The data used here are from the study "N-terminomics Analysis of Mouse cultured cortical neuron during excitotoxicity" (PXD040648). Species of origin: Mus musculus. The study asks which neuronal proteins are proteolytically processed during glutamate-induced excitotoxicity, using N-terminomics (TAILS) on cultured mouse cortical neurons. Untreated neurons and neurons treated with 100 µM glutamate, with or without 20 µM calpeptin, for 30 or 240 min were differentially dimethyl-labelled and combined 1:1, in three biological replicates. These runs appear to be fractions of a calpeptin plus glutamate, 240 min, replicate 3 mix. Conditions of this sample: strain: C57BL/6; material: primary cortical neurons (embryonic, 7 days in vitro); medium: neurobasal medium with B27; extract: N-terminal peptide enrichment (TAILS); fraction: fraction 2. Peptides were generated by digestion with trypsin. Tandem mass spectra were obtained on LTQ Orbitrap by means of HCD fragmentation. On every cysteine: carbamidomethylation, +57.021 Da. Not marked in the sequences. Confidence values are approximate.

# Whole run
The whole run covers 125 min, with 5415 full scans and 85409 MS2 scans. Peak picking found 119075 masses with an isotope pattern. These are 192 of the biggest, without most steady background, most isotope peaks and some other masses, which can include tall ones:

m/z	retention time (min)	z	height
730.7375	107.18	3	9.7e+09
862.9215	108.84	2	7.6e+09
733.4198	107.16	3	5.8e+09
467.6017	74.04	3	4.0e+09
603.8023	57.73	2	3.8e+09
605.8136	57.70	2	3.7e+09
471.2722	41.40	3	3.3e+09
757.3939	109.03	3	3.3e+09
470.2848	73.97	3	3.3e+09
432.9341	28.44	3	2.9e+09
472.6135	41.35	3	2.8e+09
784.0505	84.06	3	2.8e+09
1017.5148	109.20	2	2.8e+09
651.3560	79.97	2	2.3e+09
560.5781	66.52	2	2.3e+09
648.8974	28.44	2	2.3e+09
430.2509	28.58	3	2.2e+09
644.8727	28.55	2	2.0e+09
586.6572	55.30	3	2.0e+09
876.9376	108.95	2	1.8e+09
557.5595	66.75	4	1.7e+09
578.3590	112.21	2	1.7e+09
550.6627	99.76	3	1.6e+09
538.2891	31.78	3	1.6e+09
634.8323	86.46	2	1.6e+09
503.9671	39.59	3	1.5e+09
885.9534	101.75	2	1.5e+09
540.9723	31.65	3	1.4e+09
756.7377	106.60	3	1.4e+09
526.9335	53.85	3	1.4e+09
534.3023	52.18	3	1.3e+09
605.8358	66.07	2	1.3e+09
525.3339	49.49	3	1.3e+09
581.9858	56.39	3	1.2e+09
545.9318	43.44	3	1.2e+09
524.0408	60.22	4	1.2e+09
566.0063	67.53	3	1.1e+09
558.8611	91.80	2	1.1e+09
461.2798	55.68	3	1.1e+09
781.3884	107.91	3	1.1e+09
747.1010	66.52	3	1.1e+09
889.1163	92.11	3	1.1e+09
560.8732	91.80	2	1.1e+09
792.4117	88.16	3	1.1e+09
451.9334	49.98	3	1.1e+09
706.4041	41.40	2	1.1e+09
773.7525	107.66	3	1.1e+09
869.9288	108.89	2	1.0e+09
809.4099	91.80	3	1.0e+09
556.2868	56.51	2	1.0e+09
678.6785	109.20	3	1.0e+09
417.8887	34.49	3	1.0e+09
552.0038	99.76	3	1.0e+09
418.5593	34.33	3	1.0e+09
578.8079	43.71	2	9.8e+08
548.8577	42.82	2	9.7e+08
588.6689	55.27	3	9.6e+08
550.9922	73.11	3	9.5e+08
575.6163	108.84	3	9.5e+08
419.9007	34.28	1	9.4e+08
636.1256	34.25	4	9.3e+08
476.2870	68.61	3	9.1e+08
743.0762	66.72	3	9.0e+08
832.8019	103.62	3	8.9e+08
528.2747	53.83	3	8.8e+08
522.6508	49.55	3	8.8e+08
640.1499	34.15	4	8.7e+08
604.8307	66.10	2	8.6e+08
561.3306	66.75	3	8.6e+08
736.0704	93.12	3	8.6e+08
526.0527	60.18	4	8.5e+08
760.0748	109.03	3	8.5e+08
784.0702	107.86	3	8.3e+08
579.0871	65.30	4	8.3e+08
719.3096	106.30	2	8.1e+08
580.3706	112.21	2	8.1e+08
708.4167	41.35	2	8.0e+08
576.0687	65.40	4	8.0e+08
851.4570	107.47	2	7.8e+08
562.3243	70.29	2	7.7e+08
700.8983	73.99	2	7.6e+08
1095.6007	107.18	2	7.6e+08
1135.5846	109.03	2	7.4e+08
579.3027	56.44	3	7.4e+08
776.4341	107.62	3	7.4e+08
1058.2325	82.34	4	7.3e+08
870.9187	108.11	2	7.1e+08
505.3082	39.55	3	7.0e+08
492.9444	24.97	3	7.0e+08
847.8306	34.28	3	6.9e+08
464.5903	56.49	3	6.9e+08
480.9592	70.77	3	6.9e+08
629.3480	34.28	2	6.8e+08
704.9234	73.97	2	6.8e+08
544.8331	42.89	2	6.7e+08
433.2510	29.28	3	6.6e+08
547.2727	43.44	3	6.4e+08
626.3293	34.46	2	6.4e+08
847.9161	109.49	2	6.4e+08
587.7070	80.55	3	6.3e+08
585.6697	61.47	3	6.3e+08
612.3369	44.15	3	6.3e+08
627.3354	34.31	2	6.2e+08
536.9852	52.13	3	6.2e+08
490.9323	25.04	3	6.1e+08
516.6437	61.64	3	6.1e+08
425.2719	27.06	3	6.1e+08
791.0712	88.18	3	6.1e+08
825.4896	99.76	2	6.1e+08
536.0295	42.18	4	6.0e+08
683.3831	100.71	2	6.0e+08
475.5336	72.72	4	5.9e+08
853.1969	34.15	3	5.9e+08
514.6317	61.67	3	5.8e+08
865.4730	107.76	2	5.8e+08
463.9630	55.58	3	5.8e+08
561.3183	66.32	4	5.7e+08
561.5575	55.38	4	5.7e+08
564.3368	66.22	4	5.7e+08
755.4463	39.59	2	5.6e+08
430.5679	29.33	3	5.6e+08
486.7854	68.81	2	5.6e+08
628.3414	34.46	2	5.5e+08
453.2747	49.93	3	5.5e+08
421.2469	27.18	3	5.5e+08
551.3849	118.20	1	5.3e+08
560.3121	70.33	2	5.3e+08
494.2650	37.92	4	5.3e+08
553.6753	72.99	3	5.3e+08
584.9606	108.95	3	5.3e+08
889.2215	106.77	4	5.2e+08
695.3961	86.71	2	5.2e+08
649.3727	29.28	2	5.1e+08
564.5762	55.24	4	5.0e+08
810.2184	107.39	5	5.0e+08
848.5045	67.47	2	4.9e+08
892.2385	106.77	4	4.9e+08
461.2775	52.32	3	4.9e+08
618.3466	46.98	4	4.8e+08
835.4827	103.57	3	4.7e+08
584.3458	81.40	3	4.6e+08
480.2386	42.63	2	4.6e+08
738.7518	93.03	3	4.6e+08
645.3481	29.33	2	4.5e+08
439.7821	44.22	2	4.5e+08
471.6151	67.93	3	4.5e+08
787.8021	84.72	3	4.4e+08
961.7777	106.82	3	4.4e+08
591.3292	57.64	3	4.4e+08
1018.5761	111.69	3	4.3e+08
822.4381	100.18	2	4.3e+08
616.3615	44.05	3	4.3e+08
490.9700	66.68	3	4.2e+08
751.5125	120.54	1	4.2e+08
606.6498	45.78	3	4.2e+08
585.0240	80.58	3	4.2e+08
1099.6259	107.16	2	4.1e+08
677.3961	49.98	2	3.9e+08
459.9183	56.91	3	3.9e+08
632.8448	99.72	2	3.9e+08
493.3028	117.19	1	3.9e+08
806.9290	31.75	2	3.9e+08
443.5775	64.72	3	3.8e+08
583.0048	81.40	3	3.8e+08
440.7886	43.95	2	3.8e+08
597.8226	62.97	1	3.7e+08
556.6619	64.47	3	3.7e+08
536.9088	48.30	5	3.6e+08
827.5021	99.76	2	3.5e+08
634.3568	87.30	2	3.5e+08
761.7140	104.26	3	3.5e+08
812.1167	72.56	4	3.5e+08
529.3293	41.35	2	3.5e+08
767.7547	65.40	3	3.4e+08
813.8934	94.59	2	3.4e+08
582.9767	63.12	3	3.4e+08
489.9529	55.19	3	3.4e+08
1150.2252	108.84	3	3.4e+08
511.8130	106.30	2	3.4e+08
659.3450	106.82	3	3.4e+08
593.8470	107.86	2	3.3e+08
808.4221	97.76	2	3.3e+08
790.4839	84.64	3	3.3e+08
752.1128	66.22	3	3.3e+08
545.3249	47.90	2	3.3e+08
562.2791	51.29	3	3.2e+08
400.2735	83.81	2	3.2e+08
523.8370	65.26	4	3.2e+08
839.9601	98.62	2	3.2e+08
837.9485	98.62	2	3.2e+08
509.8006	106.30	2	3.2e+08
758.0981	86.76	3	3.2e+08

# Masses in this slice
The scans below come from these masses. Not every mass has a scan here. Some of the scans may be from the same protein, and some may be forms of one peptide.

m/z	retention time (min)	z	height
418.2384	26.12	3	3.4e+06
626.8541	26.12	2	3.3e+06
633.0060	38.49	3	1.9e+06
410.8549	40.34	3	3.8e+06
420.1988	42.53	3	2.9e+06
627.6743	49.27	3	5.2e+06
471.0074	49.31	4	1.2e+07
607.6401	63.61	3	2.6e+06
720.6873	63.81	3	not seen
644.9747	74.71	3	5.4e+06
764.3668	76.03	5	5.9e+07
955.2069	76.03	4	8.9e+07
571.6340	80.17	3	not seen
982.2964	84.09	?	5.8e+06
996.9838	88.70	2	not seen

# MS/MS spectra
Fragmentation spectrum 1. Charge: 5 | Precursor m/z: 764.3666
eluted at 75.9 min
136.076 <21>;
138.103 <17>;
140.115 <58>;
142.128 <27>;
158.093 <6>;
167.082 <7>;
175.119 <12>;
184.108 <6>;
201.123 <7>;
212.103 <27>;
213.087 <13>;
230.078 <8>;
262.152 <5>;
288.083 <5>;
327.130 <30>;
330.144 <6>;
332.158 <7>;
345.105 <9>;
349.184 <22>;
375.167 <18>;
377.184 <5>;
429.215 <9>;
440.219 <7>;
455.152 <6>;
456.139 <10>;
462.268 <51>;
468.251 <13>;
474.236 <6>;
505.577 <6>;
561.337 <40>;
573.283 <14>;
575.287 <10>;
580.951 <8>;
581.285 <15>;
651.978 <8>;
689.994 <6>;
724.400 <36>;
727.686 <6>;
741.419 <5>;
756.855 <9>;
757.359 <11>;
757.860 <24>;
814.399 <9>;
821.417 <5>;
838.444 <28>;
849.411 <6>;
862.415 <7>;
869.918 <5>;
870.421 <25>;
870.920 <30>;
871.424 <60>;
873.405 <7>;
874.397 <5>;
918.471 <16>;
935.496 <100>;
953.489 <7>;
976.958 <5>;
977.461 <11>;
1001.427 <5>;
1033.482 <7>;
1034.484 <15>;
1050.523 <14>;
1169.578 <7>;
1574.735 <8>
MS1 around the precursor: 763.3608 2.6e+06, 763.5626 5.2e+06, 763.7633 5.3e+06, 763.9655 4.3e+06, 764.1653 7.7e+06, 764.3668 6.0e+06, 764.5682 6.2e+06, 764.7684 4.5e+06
Call: [Dimethyl:2H(4)]-HGGYQPSDEHK[Dimethyl:2H(4)]TDLNPDNLQGGDDLDPNYVLSSR
Match confidence: tentative
From: Creatine kinase B-type (Ckb, Q04447), if the peptide is right
Matched peaks: [(175.119, "y1+"), (262.152, "y2+"), (349.184, "y3+"), (462.268, "y4+"), (561.337, "y5+"), (724.400, "y6+"), (838.444, "y7+"), (935.496, "y8+"), (468.251, "y8++"), (1050.523, "y9+"), (575.287, "b5+"), (874.397, "b8+"), (158.093, "y1-NH3+"), (332.158, "y3-NH3+"), (821.417, "y7-NH3+"), (918.471, "y8-NH3+"), (429.215, "b4-H2O+"), (142.128, "a1+"), (184.108, "internal NP-CO"), (201.123, "internal LS"), (212.103, "internal NP"), (213.087, "internal PD"), (230.078, "internal DN"), (288.083, "internal GDD"), (327.130, "internal NPD"), (345.105, "internal GGDD"), (375.167, "internal PNY"), (377.184, "internal NYV"), (474.236, "internal PNYV"), (136.076, "Y immonium")]

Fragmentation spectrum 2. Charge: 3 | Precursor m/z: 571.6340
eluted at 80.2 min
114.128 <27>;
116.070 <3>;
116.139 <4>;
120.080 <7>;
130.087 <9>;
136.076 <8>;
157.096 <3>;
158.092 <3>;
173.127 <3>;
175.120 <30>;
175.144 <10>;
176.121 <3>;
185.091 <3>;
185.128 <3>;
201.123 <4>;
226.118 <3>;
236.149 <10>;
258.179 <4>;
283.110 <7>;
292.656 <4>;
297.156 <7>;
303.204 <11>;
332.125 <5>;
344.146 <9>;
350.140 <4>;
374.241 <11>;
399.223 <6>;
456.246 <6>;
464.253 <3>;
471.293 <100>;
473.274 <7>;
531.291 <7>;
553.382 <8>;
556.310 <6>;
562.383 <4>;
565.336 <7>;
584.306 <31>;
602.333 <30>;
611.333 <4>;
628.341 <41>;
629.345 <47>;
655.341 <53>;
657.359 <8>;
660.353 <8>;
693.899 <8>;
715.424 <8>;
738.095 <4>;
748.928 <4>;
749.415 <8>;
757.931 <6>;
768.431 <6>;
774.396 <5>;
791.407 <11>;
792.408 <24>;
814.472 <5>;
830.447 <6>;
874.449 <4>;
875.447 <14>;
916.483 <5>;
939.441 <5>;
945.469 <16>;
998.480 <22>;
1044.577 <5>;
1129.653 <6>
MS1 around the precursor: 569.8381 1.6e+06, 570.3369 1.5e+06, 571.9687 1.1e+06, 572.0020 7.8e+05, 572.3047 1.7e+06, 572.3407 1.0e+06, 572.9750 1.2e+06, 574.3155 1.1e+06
Call: [Dimethyl]-LEQGQAIDDLMPAQK[Dimethyl]
Match confidence: fairly confident
From: Creatine kinase B-type (Ckb, Q04447)
Matched peaks: [(175.144, "y1+"), (303.204, "y2+"), (374.241, "y3+"), (471.293, "y4+"), (236.149, "y4++"), (602.333, "y5+"), (715.424, "y6+"), (830.447, "y7+"), (945.469, "y8+"), (399.223, "b3+"), (456.246, "b4+"), (584.306, "b5+"), (655.341, "b6+"), (768.431, "b7+"), (998.480, "b9+"), (114.128, "a1+"), (556.310, "a5+"), (185.128, "internal AI"), (297.156, "internal PAQ"), (344.146, "internal IDD")]

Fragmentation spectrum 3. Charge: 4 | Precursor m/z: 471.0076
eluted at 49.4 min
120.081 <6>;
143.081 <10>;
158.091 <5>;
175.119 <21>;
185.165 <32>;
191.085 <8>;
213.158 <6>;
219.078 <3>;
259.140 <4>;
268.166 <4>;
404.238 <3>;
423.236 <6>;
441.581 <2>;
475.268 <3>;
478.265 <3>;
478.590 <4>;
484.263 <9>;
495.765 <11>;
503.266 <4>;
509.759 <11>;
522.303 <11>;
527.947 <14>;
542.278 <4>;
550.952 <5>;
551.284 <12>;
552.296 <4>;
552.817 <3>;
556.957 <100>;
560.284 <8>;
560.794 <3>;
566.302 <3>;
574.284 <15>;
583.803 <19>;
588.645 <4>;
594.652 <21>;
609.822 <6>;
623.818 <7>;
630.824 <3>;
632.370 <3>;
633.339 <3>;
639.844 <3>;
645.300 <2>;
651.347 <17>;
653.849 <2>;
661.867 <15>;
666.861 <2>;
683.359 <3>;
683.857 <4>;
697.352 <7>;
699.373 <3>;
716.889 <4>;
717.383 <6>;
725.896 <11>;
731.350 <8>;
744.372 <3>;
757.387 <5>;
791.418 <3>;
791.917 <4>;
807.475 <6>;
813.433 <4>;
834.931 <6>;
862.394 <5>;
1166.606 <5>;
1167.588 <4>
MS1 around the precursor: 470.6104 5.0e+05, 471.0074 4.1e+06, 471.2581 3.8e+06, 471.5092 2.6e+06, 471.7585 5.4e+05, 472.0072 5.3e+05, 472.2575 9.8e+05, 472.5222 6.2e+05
Call: VISMQK[Dimethyl]GGNMK[Dimethyl]EVFTR
Match confidence: fairly confident
From: Creatine kinase B-type (Ckb, Q04447)
Matched peaks: [(175.119, "y1+"), (423.236, "y3+"), (522.303, "y4+"), (651.347, "y5+"), (807.475, "y6+"), (404.238, "y6++"), (1166.606, "y10+"), (583.803, "y10++"), (661.867, "y11++"), (441.581, "y11+++"), (725.896, "y12++"), (484.263, "y12+++"), (791.418, "y13++"), (527.947, "y13+++"), (834.931, "y14++"), (556.957, "y14+++"), (594.652, "y15+++"), (213.158, "b2+"), (158.091, "y1-NH3+"), (259.140, "y2-NH3+"), (633.339, "y5-H2O+"), (716.889, "y12-H2O++"), (717.383, "y12-NH3++"), (185.165, "a2+"), (191.085, "internal SM-CO"), (219.078, "internal SM"), (503.266, "internal SMQK[Dimethyl]"), (120.081, "F immonium"), (791.917, "y13++ isotope")]

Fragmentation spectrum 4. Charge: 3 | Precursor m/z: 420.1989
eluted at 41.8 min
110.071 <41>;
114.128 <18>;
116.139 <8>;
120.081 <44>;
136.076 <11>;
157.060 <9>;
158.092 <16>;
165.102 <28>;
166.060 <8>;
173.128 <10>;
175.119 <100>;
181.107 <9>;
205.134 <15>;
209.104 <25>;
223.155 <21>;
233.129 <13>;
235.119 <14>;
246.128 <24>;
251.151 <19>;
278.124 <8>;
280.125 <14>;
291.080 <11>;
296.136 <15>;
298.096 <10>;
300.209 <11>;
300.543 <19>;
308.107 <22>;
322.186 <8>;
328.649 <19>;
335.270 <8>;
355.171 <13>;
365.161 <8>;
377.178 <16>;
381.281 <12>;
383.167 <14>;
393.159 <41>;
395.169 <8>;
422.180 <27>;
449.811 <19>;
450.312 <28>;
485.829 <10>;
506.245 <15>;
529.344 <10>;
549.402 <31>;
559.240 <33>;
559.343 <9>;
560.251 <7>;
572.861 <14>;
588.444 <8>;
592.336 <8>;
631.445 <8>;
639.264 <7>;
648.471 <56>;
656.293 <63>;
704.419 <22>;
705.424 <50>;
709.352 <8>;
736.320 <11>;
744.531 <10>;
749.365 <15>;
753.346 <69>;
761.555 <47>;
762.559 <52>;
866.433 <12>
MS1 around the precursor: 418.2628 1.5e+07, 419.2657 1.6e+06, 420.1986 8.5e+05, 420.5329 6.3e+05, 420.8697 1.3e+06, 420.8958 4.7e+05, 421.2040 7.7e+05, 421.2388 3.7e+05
Call: [Dimethyl]-GFCLPPHCSR
Match confidence: fairly confident
From: Creatine kinase B-type (Ckb, Q04447)
Matched peaks: [(175.119, "y1+"), (422.180, "y3+"), (559.240, "y4+"), (280.125, "y4++"), (656.293, "y5+"), (328.649, "y5++"), (753.346, "y6+"), (377.178, "y6++"), (866.433, "y7+"), (233.129, "b2+"), (393.159, "b3+"), (506.245, "b4+"), (158.092, "y1-NH3+"), (639.264, "y5-NH3+"), (736.320, "y6-NH3+"), (205.134, "a2+"), (365.161, "a3+"), (235.119, "internal PH"), (298.096, "internal HC"), (308.107, "internal FC"), (110.071, "H immonium"), (120.081, "F immonium")]

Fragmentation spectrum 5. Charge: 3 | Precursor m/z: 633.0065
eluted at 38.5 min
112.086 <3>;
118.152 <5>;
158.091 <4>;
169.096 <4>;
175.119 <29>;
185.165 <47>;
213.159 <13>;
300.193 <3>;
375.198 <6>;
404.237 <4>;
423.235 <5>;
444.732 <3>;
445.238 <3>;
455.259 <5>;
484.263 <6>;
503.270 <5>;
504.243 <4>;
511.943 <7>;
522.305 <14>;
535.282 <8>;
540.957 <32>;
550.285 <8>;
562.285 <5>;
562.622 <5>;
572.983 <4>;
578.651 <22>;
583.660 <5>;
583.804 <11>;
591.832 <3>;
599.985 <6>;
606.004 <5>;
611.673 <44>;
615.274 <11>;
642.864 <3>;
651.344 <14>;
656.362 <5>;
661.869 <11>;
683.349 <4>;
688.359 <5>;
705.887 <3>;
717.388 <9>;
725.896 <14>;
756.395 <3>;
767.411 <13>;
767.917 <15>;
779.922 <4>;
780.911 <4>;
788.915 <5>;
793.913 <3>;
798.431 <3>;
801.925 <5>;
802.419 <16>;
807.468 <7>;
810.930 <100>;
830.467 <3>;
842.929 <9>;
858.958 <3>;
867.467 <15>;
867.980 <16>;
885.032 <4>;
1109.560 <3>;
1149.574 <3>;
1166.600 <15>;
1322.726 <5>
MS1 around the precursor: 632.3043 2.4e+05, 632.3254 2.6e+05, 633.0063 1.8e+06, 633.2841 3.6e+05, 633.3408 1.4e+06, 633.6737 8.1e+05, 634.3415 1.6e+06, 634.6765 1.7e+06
Compared with scan 3, this peptide measures about 16.00 Da heavier. The peaks in common include that scan's y4+, y5+, y6+, y6++, y10+, y10++, y11++ and y12++. Shifted by that mass, divided by the ion's charge: scan 3's y14++ to 842.929, y14+++ to 562.285, y15+++ to 599.985.
Call: VISM[Oxidation]QK[Dimethyl]GGNMK[Dimethyl]EVFTR
Match confidence: fairly confident
From: Creatine kinase B-type (Ckb, Q04447)
Matched peaks: [(175.119, "y1+"), (423.235, "y3+"), (522.305, "y4+"), (651.344, "y5+"), (807.468, "y6+"), (404.237, "y6++"), (1166.600, "y10+"), (583.804, "y10++"), (1322.726, "y11+"), (661.869, "y11++"), (725.896, "y12++"), (842.929, "y14++"), (562.285, "y14+++"), (599.985, "y15+++"), (213.159, "b2+"), (300.193, "b3+"), (688.359, "b12++"), (158.091, "y1-NH3+"), (1149.574, "y10-NH3+"), (717.388, "y12-NH3++"), (810.930, "y14-CH4SO++"), (802.419, "b14-H2O++"), (185.165, "a2+"), (611.673, "precursor-CH4SO+++"), (112.086, "R-NH3 immonium"), (562.622, "y14+++ isotope")]

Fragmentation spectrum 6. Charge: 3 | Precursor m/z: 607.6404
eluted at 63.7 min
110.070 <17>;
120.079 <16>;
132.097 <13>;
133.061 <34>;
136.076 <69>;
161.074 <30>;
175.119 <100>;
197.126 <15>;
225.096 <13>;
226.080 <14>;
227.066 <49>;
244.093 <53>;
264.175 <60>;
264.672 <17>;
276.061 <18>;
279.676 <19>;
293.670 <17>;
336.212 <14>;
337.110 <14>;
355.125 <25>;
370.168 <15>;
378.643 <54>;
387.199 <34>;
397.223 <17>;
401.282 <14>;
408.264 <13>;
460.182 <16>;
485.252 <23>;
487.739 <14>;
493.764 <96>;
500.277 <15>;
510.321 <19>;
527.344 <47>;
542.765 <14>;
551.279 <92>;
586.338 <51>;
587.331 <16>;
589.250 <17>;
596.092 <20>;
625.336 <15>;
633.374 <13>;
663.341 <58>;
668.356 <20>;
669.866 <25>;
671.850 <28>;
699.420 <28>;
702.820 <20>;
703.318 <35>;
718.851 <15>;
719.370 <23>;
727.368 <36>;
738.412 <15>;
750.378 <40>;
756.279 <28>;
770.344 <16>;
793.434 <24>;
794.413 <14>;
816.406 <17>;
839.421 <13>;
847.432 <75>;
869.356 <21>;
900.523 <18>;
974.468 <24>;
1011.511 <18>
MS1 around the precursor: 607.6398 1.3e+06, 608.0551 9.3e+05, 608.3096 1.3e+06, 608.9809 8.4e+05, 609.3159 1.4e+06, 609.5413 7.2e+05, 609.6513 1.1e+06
Call: [Dimethyl]-CK[Dimethyl]QLICDPSYIPDR
Match confidence: fairly confident
From: Rab GDP dissociation inhibitor alpha (Gdi1, P50396)
Matched peaks: [(175.119, "y1+"), (387.199, "y3+"), (500.277, "y4+"), (663.341, "y5+"), (750.378, "y6+"), (847.432, "y7+"), (586.338, "b4+"), (293.670, "b4++"), (699.420, "b5+"), (974.468, "b7+"), (487.739, "b7++"), (370.168, "y3-NH3+"), (161.074, "a1+"), (136.076, "Y immonium")]

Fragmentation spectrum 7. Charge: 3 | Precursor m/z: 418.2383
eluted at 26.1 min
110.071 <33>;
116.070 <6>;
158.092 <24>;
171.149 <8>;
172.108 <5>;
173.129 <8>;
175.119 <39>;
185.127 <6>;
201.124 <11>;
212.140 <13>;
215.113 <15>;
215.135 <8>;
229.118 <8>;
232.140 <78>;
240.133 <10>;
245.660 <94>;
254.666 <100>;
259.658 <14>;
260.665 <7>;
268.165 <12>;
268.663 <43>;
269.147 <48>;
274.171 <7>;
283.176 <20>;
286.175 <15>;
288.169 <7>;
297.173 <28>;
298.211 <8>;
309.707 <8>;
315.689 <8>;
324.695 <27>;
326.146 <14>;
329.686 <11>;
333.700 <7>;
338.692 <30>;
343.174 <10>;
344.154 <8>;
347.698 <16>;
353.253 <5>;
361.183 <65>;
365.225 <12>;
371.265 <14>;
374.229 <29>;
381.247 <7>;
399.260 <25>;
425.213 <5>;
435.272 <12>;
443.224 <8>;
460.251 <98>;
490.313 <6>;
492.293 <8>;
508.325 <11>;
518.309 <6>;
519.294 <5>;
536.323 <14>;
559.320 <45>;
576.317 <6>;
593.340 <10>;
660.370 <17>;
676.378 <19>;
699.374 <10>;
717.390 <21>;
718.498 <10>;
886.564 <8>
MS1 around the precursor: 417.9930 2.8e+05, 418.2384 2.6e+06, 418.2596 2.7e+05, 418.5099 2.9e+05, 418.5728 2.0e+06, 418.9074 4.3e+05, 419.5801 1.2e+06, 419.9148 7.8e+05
Call: EK[Dimethyl]LHGTVVEGR
Match confidence: fairly confident
From: RNA binding protein fox-1 homolog 2 (Rbfox2, Q8BP71) (or a close relative)
Matched peaks: [(175.119, "y1+"), (232.140, "y2+"), (361.183, "y3+"), (460.251, "y4+"), (559.320, "y5+"), (660.370, "y6+"), (717.390, "y7+"), (286.175, "b2+"), (399.260, "b3+"), (536.323, "b4+"), (268.663, "b4++"), (593.340, "b5+"), (297.173, "b5++"), (347.698, "b6++"), (158.092, "y1-NH3+"), (215.113, "y2-NH3+"), (343.174, "y3-H2O+"), (344.154, "y3-NH3+"), (443.224, "y4-NH3+"), (699.374, "y7-H2O+"), (268.165, "b2-H2O+"), (269.147, "b2-NH3+"), (381.247, "b3-H2O+"), (518.309, "b4-H2O+"), (519.294, "b4-NH3+"), (259.658, "b4-H2O++"), (576.317, "b5-NH3+"), (288.169, "b5-H2O++"), (676.378, "b6-H2O+"), (338.692, "b6-H2O++"), (371.265, "a3+"), (508.325, "a4+"), (173.129, "internal TV-CO"), (201.124, "internal TV"), (229.118, "internal VE"), (110.071, "H immonium")]

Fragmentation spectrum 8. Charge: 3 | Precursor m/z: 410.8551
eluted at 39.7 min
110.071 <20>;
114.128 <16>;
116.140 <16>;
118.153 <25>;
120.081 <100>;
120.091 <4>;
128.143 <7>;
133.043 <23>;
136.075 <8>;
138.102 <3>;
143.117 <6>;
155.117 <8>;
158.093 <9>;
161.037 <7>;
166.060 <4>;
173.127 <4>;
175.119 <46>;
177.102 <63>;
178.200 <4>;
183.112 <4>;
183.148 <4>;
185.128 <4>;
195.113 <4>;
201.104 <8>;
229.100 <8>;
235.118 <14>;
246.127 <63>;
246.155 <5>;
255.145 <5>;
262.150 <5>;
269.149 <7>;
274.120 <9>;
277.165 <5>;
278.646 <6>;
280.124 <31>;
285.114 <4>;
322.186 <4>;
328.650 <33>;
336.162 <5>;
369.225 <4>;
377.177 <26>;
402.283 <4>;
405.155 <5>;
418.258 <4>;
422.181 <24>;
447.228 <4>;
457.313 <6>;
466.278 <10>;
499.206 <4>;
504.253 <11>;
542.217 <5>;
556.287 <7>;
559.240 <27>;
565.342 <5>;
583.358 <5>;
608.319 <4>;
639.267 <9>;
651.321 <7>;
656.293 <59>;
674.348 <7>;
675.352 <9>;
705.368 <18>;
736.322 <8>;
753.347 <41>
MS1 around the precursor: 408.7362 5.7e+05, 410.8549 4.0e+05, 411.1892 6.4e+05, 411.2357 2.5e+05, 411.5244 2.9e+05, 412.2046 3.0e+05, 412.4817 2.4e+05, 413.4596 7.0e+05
Against scan 4, the neutral mass is about 28.03 Da lighter. The peaks in common include that scan's y1+, y3+, y4+, y4++, y5+, y5++, y6+ and y6++.
Call: GFCLPPHCSR
Match confidence: confident
From: Creatine kinase B-type (Ckb, Q04447)
Matched peaks: [(175.119, "y1+"), (262.150, "y2+"), (422.181, "y3+"), (559.240, "y4+"), (280.124, "y4++"), (656.293, "y5+"), (328.650, "y5++"), (753.347, "y6+"), (377.177, "y6++"), (158.093, "y1-NH3+"), (405.155, "y3-NH3+"), (542.217, "y4-NH3+"), (639.267, "y5-NH3+"), (736.322, "y6-NH3+"), (177.102, "a2+"), (195.113, "internal PP"), (235.118, "internal PH"), (246.127, "internal CL-CO"), (274.120, "internal CL"), (110.071, "H immonium"), (120.081, "F immonium"), (133.043, "C(cam) immonium")]

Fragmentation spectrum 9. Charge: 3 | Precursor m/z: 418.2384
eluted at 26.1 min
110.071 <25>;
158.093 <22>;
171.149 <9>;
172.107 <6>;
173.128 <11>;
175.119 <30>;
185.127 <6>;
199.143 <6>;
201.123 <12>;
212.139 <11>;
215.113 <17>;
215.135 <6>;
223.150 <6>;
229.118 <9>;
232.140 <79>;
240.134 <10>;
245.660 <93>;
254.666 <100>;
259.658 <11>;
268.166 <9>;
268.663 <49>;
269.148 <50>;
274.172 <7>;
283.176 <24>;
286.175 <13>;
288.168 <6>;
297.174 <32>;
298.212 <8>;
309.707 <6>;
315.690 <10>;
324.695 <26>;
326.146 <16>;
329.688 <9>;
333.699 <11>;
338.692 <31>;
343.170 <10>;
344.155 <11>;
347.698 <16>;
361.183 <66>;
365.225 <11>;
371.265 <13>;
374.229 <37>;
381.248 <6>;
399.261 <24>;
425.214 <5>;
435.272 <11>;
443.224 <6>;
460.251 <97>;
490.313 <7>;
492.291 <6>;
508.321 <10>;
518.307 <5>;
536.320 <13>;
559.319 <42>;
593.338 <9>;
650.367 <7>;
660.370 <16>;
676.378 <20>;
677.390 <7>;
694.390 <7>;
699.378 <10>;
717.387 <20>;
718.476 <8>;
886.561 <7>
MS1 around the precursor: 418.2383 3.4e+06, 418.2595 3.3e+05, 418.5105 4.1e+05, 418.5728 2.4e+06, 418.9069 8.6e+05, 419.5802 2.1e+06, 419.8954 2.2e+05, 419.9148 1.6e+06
The same precursor as scan 7 and at about the same time. The peaks in common include that scan's b6++, y1+, y2+, y3+, y4+, y5+, y6+ and y7+.
Call: EK[Dimethyl]LHGTVVEGR
Match confidence: fairly confident
From: RNA binding protein fox-1 homolog 2 (Rbfox2, Q8BP71) (or a close relative)
Matched peaks: [(175.119, "y1+"), (232.140, "y2+"), (361.183, "y3+"), (460.251, "y4+"), (559.319, "y5+"), (660.370, "y6+"), (717.387, "y7+"), (286.175, "b2+"), (399.261, "b3+"), (536.320, "b4+"), (268.663, "b4++"), (593.338, "b5+"), (297.174, "b5++"), (694.390, "b6+"), (347.698, "b6++"), (158.093, "y1-NH3+"), (215.113, "y2-NH3+"), (343.170, "y3-H2O+"), (344.155, "y3-NH3+"), (443.224, "y4-NH3+"), (699.378, "y7-H2O+"), (268.166, "b2-H2O+"), (269.148, "b2-NH3+"), (381.248, "b3-H2O+"), (518.307, "b4-H2O+"), (259.658, "b4-H2O++"), (288.168, "b5-H2O++"), (676.378, "b6-H2O+"), (338.692, "b6-H2O++"), (371.265, "a3+"), (508.321, "a4+"), (171.149, "internal VV-CO"), (173.128, "internal TV-CO"), (199.143, "internal VV"), (201.123, "internal TV"), (229.118, "internal VE"), (110.071, "H immonium")]

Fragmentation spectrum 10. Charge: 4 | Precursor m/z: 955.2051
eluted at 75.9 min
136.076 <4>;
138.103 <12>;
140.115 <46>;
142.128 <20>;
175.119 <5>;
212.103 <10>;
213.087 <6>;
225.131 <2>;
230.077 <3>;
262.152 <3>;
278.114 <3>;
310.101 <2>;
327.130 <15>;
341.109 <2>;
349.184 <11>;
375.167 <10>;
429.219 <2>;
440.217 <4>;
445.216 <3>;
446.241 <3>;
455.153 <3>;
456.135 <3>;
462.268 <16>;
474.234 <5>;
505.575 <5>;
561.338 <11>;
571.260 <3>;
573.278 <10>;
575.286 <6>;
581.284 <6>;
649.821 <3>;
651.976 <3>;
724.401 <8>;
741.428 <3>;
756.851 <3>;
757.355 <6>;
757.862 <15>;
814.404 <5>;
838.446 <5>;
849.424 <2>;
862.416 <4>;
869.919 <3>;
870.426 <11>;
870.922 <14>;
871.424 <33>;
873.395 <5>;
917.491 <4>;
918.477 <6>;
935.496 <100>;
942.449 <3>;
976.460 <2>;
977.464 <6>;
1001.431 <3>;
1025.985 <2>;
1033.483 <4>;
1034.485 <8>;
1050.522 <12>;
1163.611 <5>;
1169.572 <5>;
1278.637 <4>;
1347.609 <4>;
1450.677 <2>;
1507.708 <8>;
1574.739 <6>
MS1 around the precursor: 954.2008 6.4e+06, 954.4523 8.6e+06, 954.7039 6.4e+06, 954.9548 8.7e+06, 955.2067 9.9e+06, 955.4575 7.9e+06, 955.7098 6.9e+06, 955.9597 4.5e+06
Call: [Dimethyl:2H(4)]-HGGYQPSDEHK[Dimethyl:2H(4)]TDLNPDNLQGGDDLDPNYVLSSR
Match confidence: tentative
From: Creatine kinase B-type (Ckb, Q04447), if the peptide is right
Matched peaks: [(175.119, "y1+"), (262.152, "y2+"), (349.184, "y3+"), (462.268, "y4+"), (561.338, "y5+"), (724.401, "y6+"), (838.446, "y7+"), (935.496, "y8+"), (1050.522, "y9+"), (1163.611, "y10+"), (1278.637, "y11+"), (1450.677, "y13+"), (1507.708, "y14+"), (575.286, "b5+"), (917.491, "y8-H2O+"), (918.477, "y8-NH3+"), (429.219, "b4-H2O+"), (142.128, "a1+"), (212.103, "internal NP"), (213.087, "internal PD"), (230.077, "internal DN"), (278.114, "internal NY"), (327.130, "internal NPD"), (375.167, "internal PNY"), (440.217, "internal DLNP"), (474.234, "internal PNYV"), (136.076, "Y immonium")]

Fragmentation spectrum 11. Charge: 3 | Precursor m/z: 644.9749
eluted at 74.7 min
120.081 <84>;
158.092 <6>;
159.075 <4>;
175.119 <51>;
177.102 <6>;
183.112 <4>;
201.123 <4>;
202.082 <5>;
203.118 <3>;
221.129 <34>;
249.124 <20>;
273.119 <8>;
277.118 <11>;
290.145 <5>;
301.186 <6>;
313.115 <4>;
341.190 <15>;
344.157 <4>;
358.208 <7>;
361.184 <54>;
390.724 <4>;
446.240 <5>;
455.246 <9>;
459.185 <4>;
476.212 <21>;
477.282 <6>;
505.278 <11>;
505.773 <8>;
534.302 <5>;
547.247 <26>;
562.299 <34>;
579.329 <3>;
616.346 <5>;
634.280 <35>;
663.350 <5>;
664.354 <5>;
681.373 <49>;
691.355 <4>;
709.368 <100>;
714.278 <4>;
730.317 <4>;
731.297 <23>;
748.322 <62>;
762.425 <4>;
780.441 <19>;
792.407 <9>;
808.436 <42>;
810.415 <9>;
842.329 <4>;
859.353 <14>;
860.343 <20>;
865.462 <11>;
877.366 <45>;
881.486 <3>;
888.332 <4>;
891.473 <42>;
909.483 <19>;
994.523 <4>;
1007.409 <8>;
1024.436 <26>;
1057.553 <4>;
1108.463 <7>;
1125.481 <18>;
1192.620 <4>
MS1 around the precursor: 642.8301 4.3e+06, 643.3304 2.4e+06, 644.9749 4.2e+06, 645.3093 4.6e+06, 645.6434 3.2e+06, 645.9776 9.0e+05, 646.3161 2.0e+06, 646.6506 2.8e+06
Call: GSK[Dimethyl]GFGFVTFENSADADR
Match confidence: fairly confident
From: RNA binding protein fox-1 homolog 2 (Rbfox2, Q8BP71) (or a close relative)
Matched peaks: [(175.119, "y1+"), (290.145, "y2+"), (361.184, "y3+"), (476.212, "y4+"), (547.247, "y5+"), (634.280, "y6+"), (748.322, "y7+"), (877.366, "y8+"), (1024.436, "y9+"), (1125.481, "y10+"), (301.186, "b3+"), (358.208, "b4+"), (505.278, "b5+"), (562.299, "b6+"), (709.368, "b7+"), (808.436, "b8+"), (909.483, "b9+"), (455.246, "b9++"), (158.092, "y1-NH3+"), (273.119, "y2-NH3+"), (344.157, "y3-NH3+"), (459.185, "y4-NH3+"), (730.317, "y7-H2O+"), (731.297, "y7-NH3+"), (859.353, "y8-H2O+"), (860.343, "y8-NH3+"), (1007.409, "y9-NH3+"), (1108.463, "y10-NH3+"), (691.355, "b7-H2O+"), (891.473, "b9-H2O+"), (446.240, "b9-H2O++"), (477.282, "a5+"), (534.302, "a6+"), (681.373, "a7+"), (780.441, "a8+"), (881.486, "a9+"), (159.075, "internal SA"), (183.112, "internal VT-H2O"), (201.123, "internal VT"), (202.082, "internal NS"), (221.129, "internal TF-CO"), (249.124, "internal TF"), (277.118, "internal FE"), (120.081, "F immonium")]

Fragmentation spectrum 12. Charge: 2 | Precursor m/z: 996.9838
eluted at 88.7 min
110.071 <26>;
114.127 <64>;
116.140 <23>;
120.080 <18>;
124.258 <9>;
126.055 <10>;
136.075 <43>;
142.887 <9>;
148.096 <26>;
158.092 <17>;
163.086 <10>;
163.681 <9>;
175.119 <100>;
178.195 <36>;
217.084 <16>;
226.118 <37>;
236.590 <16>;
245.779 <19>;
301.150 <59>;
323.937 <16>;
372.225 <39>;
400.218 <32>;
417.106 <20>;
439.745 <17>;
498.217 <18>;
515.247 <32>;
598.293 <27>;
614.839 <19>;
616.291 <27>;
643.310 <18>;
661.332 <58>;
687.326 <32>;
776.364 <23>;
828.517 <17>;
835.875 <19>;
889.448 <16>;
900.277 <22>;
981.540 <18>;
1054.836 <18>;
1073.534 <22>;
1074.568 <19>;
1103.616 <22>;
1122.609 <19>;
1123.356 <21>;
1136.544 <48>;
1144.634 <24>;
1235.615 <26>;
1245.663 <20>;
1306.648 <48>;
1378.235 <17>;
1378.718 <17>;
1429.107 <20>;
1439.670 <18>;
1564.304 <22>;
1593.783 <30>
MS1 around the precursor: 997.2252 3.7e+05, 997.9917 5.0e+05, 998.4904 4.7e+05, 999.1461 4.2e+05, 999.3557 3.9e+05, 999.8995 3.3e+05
Call: [Dimethyl]-GTGGVDTAAVGGVFDVSNADR
Match confidence: fairly confident
From: Creatine kinase B-type (Ckb, Q04447)
Matched peaks: [(175.119, "y1+"), (661.332, "y6+"), (776.364, "y7+"), (1136.544, "y11+"), (1235.615, "y12+"), (1306.648, "y13+"), (301.150, "b4+"), (400.218, "b5+"), (515.247, "b6+"), (616.291, "b7+"), (687.326, "b8+"), (158.092, "y1-NH3+"), (643.310, "y6-H2O+"), (226.118, "b3-H2O+"), (598.293, "b7-H2O+"), (372.225, "a5+"), (217.084, "internal DT"), (120.080, "F immonium")]

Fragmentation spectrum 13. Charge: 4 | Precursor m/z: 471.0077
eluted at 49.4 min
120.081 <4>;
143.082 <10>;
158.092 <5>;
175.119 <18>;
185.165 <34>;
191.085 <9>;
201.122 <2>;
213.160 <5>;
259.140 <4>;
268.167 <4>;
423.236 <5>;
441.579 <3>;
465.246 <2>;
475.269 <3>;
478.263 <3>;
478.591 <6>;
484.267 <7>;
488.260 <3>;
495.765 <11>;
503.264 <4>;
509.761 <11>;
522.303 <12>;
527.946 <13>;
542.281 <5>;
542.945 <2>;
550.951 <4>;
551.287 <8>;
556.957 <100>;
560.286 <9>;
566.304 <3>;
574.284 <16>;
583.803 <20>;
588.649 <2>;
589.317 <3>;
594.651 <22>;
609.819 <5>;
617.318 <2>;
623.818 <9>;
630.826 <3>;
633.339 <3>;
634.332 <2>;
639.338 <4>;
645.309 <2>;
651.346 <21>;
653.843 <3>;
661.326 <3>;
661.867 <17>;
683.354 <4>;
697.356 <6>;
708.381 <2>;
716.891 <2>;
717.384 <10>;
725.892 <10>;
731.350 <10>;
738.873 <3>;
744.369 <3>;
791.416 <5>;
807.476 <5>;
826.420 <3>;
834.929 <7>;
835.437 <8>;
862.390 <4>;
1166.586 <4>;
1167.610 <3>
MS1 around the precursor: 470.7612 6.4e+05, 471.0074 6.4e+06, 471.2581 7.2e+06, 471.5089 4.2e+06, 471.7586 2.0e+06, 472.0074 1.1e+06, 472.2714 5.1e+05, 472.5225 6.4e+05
The same precursor as scan 3 and at about the same time. Recurring here: scan 3's y11+++, y12++, y12+++, y13++, y13+++, y14++, y14+++ and y15+++.
Call: VISMQK[Dimethyl]GGNMK[Dimethyl]EVFTR
Match confidence: fairly confident
From: Creatine kinase B-type (Ckb, Q04447)
Matched peaks: [(175.119, "y1+"), (423.236, "y3+"), (522.303, "y4+"), (651.346, "y5+"), (807.476, "y6+"), (583.803, "y10++"), (661.867, "y11++"), (441.579, "y11+++"), (725.892, "y12++"), (484.267, "y12+++"), (791.416, "y13++"), (527.946, "y13+++"), (834.929, "y14++"), (556.957, "y14+++"), (594.651, "y15+++"), (213.160, "b2+"), (158.092, "y1-NH3+"), (259.140, "y2-NH3+"), (633.339, "y5-H2O+"), (716.891, "y12-H2O++"), (717.384, "y12-NH3++"), (826.420, "y14-NH3++"), (185.165, "a2+"), (201.122, "internal IS"), (503.264, "internal SMQK[Dimethyl]"), (120.081, "F immonium"), (835.437, "y14++ isotope")]

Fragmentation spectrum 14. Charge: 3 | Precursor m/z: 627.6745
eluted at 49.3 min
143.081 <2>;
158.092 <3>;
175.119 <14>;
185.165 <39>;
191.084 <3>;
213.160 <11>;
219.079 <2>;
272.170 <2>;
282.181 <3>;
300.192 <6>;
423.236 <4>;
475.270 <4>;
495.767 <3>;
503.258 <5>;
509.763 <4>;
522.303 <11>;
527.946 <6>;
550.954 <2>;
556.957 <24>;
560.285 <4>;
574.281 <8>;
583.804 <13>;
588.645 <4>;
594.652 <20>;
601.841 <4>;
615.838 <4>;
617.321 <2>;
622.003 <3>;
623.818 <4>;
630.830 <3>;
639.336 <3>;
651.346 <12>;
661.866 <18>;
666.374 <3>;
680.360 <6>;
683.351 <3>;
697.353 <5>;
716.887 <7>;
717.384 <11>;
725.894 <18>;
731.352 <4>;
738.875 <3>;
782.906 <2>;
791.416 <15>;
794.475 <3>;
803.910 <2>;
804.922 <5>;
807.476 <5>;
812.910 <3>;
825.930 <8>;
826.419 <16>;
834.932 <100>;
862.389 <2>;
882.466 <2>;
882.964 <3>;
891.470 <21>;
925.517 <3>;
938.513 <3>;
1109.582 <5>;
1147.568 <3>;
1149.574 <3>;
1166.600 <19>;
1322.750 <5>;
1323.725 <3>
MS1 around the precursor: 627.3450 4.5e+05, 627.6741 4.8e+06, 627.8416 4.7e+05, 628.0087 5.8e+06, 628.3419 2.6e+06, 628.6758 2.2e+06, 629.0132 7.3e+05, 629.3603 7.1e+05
Same neutral mass as scan 13, in a different charge state and at about the same time. Recurring here: scan 13's y10++, y11++, y12++, y13++, y13+++, y14++, y14+++ and y15+++.
Call: VISMQK[Dimethyl]GGNMK[Dimethyl]EVFTR
Match confidence: fairly confident
From: Creatine kinase B-type (Ckb, Q04447)
Matched peaks: [(175.119, "y1+"), (423.236, "y3+"), (522.303, "y4+"), (651.346, "y5+"), (807.476, "y6+"), (938.513, "y7+"), (1109.582, "y9+"), (1166.600, "y10+"), (583.804, "y10++"), (661.866, "y11++"), (725.894, "y12++"), (791.416, "y13++"), (527.946, "y13+++"), (834.932, "y14++"), (556.957, "y14+++"), (891.470, "y15++"), (594.652, "y15+++"), (213.160, "b2+"), (300.192, "b3+"), (615.838, "b11++"), (680.360, "b12++"), (158.092, "y1-NH3+"), (1149.574, "y10-NH3+"), (716.887, "y12-H2O++"), (717.384, "y12-NH3++"), (782.906, "y13-NH3++"), (825.930, "y14-H2O++"), (826.419, "y14-NH3++"), (882.466, "y15-H2O++"), (882.964, "y15-NH3++"), (282.181, "b3-H2O+"), (185.165, "a2+"), (622.003, "precursor-NH3+++"), (191.084, "internal SM-CO"), (219.079, "internal SM")]

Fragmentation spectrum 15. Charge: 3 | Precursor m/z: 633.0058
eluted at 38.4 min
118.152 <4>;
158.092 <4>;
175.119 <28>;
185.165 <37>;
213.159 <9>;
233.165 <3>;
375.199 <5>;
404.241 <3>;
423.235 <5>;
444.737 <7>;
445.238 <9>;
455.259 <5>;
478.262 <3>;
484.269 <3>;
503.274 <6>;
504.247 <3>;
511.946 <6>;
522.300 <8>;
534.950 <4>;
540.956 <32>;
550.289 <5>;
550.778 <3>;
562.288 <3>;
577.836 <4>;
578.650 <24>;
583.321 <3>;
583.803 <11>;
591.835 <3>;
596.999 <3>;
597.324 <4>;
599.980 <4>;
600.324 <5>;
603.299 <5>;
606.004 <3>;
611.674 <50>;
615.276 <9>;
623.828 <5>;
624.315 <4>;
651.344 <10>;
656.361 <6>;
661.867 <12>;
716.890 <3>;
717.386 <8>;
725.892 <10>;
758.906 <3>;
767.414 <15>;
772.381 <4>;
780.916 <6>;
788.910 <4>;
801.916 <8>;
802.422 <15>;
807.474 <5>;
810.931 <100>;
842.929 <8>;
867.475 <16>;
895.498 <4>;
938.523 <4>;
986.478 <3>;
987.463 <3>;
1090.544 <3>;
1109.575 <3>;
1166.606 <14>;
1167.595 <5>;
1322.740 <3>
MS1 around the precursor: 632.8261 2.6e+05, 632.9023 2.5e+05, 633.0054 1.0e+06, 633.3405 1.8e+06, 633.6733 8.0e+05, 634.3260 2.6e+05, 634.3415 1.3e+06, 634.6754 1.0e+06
The same precursor as scan 5 and at about the same time. The peaks in common include that scan's y10+, y10++, y11+, y11++, y12++, y14++, y14+++ and y15+++.
Call: VISM[Oxidation]QK[Dimethyl]GGNMK[Dimethyl]EVFTR
Match confidence: fairly confident
From: Creatine kinase B-type (Ckb, Q04447)
Matched peaks: [(175.119, "y1+"), (423.235, "y3+"), (522.300, "y4+"), (651.344, "y5+"), (807.474, "y6+"), (404.241, "y6++"), (938.523, "y7+"), (1109.575, "y9+"), (1166.606, "y10+"), (583.803, "y10++"), (1322.740, "y11+"), (661.867, "y11++"), (725.892, "y12++"), (842.929, "y14++"), (562.288, "y14+++"), (599.980, "y15+++"), (213.159, "b2+"), (1090.544, "b10+"), (623.828, "b11++"), (158.092, "y1-NH3+"), (716.890, "y12-H2O++"), (717.386, "y12-NH3++"), (810.931, "y14-CH4SO++"), (895.498, "b9-CH4SO+"), (802.422, "b14-H2O++"), (185.165, "a2+"), (611.674, "precursor-CH4SO+++")]

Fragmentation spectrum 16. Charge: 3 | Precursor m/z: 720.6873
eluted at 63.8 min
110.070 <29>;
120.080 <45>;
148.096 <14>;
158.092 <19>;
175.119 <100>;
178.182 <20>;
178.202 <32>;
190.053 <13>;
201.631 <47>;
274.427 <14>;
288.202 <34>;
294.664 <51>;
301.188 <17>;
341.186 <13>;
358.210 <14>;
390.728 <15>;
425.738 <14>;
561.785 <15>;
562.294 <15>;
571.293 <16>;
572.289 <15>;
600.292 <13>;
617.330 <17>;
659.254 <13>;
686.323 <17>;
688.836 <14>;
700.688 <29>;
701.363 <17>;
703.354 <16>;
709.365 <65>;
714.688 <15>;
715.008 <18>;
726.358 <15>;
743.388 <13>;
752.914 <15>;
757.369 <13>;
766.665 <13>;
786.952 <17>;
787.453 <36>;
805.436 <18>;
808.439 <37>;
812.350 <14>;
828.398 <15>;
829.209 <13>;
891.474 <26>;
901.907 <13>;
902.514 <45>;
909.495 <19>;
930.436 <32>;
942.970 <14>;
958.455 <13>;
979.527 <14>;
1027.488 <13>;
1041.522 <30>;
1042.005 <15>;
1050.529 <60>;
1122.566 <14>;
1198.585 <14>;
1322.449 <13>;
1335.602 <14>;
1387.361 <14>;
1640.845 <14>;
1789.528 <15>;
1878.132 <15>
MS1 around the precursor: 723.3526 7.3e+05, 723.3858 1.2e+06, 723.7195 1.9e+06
Compared with scan 11, the neutral mass is about 227.14 Da heavier. Shared peaks include scan 11's b3+, b4+, b6+, b7+, b8+, b9+ and y1+. Shifted by that mass: scan 11's y4+ to 703.354 (y6+ here).
Call: GSK[Dimethyl]GFGFVTFENSADADRAR
Match confidence: fairly confident
From: RNA binding protein fox-1 homolog 2 (Rbfox2, Q8BP71) (or a close relative)
Matched peaks: [(175.119, "y1+"), (201.631, "y3++"), (294.664, "y5++"), (703.354, "y6+"), (726.358, "y13++"), (828.398, "y15++"), (930.436, "y17++"), (301.188, "b3+"), (358.210, "b4+"), (562.294, "b6+"), (709.365, "b7+"), (808.439, "b8+"), (909.495, "b9+"), (158.092, "y1-NH3+"), (571.293, "y5-NH3+"), (686.323, "y6-NH3+"), (757.369, "y7-NH3+"), (1335.602, "y12-NH3+"), (341.186, "b4-NH3+"), (891.474, "b9-H2O+"), (714.688, "precursor-H2O+++"), (715.008, "precursor-NH3+++"), (120.080, "F immonium")]

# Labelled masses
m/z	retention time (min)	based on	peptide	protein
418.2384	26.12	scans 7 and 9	EK[Dimethyl]LHGTVVEGR	Rbfox2 (or a close relative)
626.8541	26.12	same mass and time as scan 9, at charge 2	EK[Dimethyl]LHGTVVEGR	Rbfox2 (or a close relative)
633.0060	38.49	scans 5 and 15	VISM[Oxidation]QK[Dimethyl]GGNMK[Dimethyl]EVFTR	Ckb
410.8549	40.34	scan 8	GFCLPPHCSR	Ckb
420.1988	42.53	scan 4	[Dimethyl]-GFCLPPHCSR	Ckb
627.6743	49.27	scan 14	VISMQK[Dimethyl]GGNMK[Dimethyl]EVFTR	Ckb
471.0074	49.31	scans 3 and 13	VISMQK[Dimethyl]GGNMK[Dimethyl]EVFTR	Ckb
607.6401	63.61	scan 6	[Dimethyl]-CK[Dimethyl]QLICDPSYIPDR	Gdi1
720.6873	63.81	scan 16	GSK[Dimethyl]GFGFVTFENSADADRAR	Rbfox2 (or a close relative)
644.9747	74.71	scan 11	GSK[Dimethyl]GFGFVTFENSADADR	Rbfox2 (or a close relative)
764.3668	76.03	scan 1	[Dimethyl:2H(4)]-HGGYQPSDEHK[Dimethyl:2H(4)]TDLNPDNLQGGDDLDPNYVLSSR (only a guess)	Ckb, if the peptide is right
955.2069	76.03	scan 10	[Dimethyl:2H(4)]-HGGYQPSDEHK[Dimethyl:2H(4)]TDLNPDNLQGGDDLDPNYVLSSR (only a guess)	Ckb, if the peptide is right
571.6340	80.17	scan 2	[Dimethyl]-LEQGQAIDDLMPAQK[Dimethyl]	Ckb
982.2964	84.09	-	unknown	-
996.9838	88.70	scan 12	[Dimethyl]-GTGGVDTAAVGGVFDVSNADR	Ckb

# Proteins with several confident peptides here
- Scans 2, 3, 4, 5, 8, 12, 13, 14 and 15: 4 peptides of Creatine kinase B-type (Ckb, Q04447). These scans cover residues 139-148, 237-252, 321-341 and 367-381 of its 381 residues. Scans 1 and 10 may belong here too.
- Scans 7, 9, 11 and 16: 3 peptides of RNA binding protein fox-1 homolog 2 (Rbfox2, Q8BP71). These scans cover residues 217-247 of its 449 residues. Each could also come from a close relative.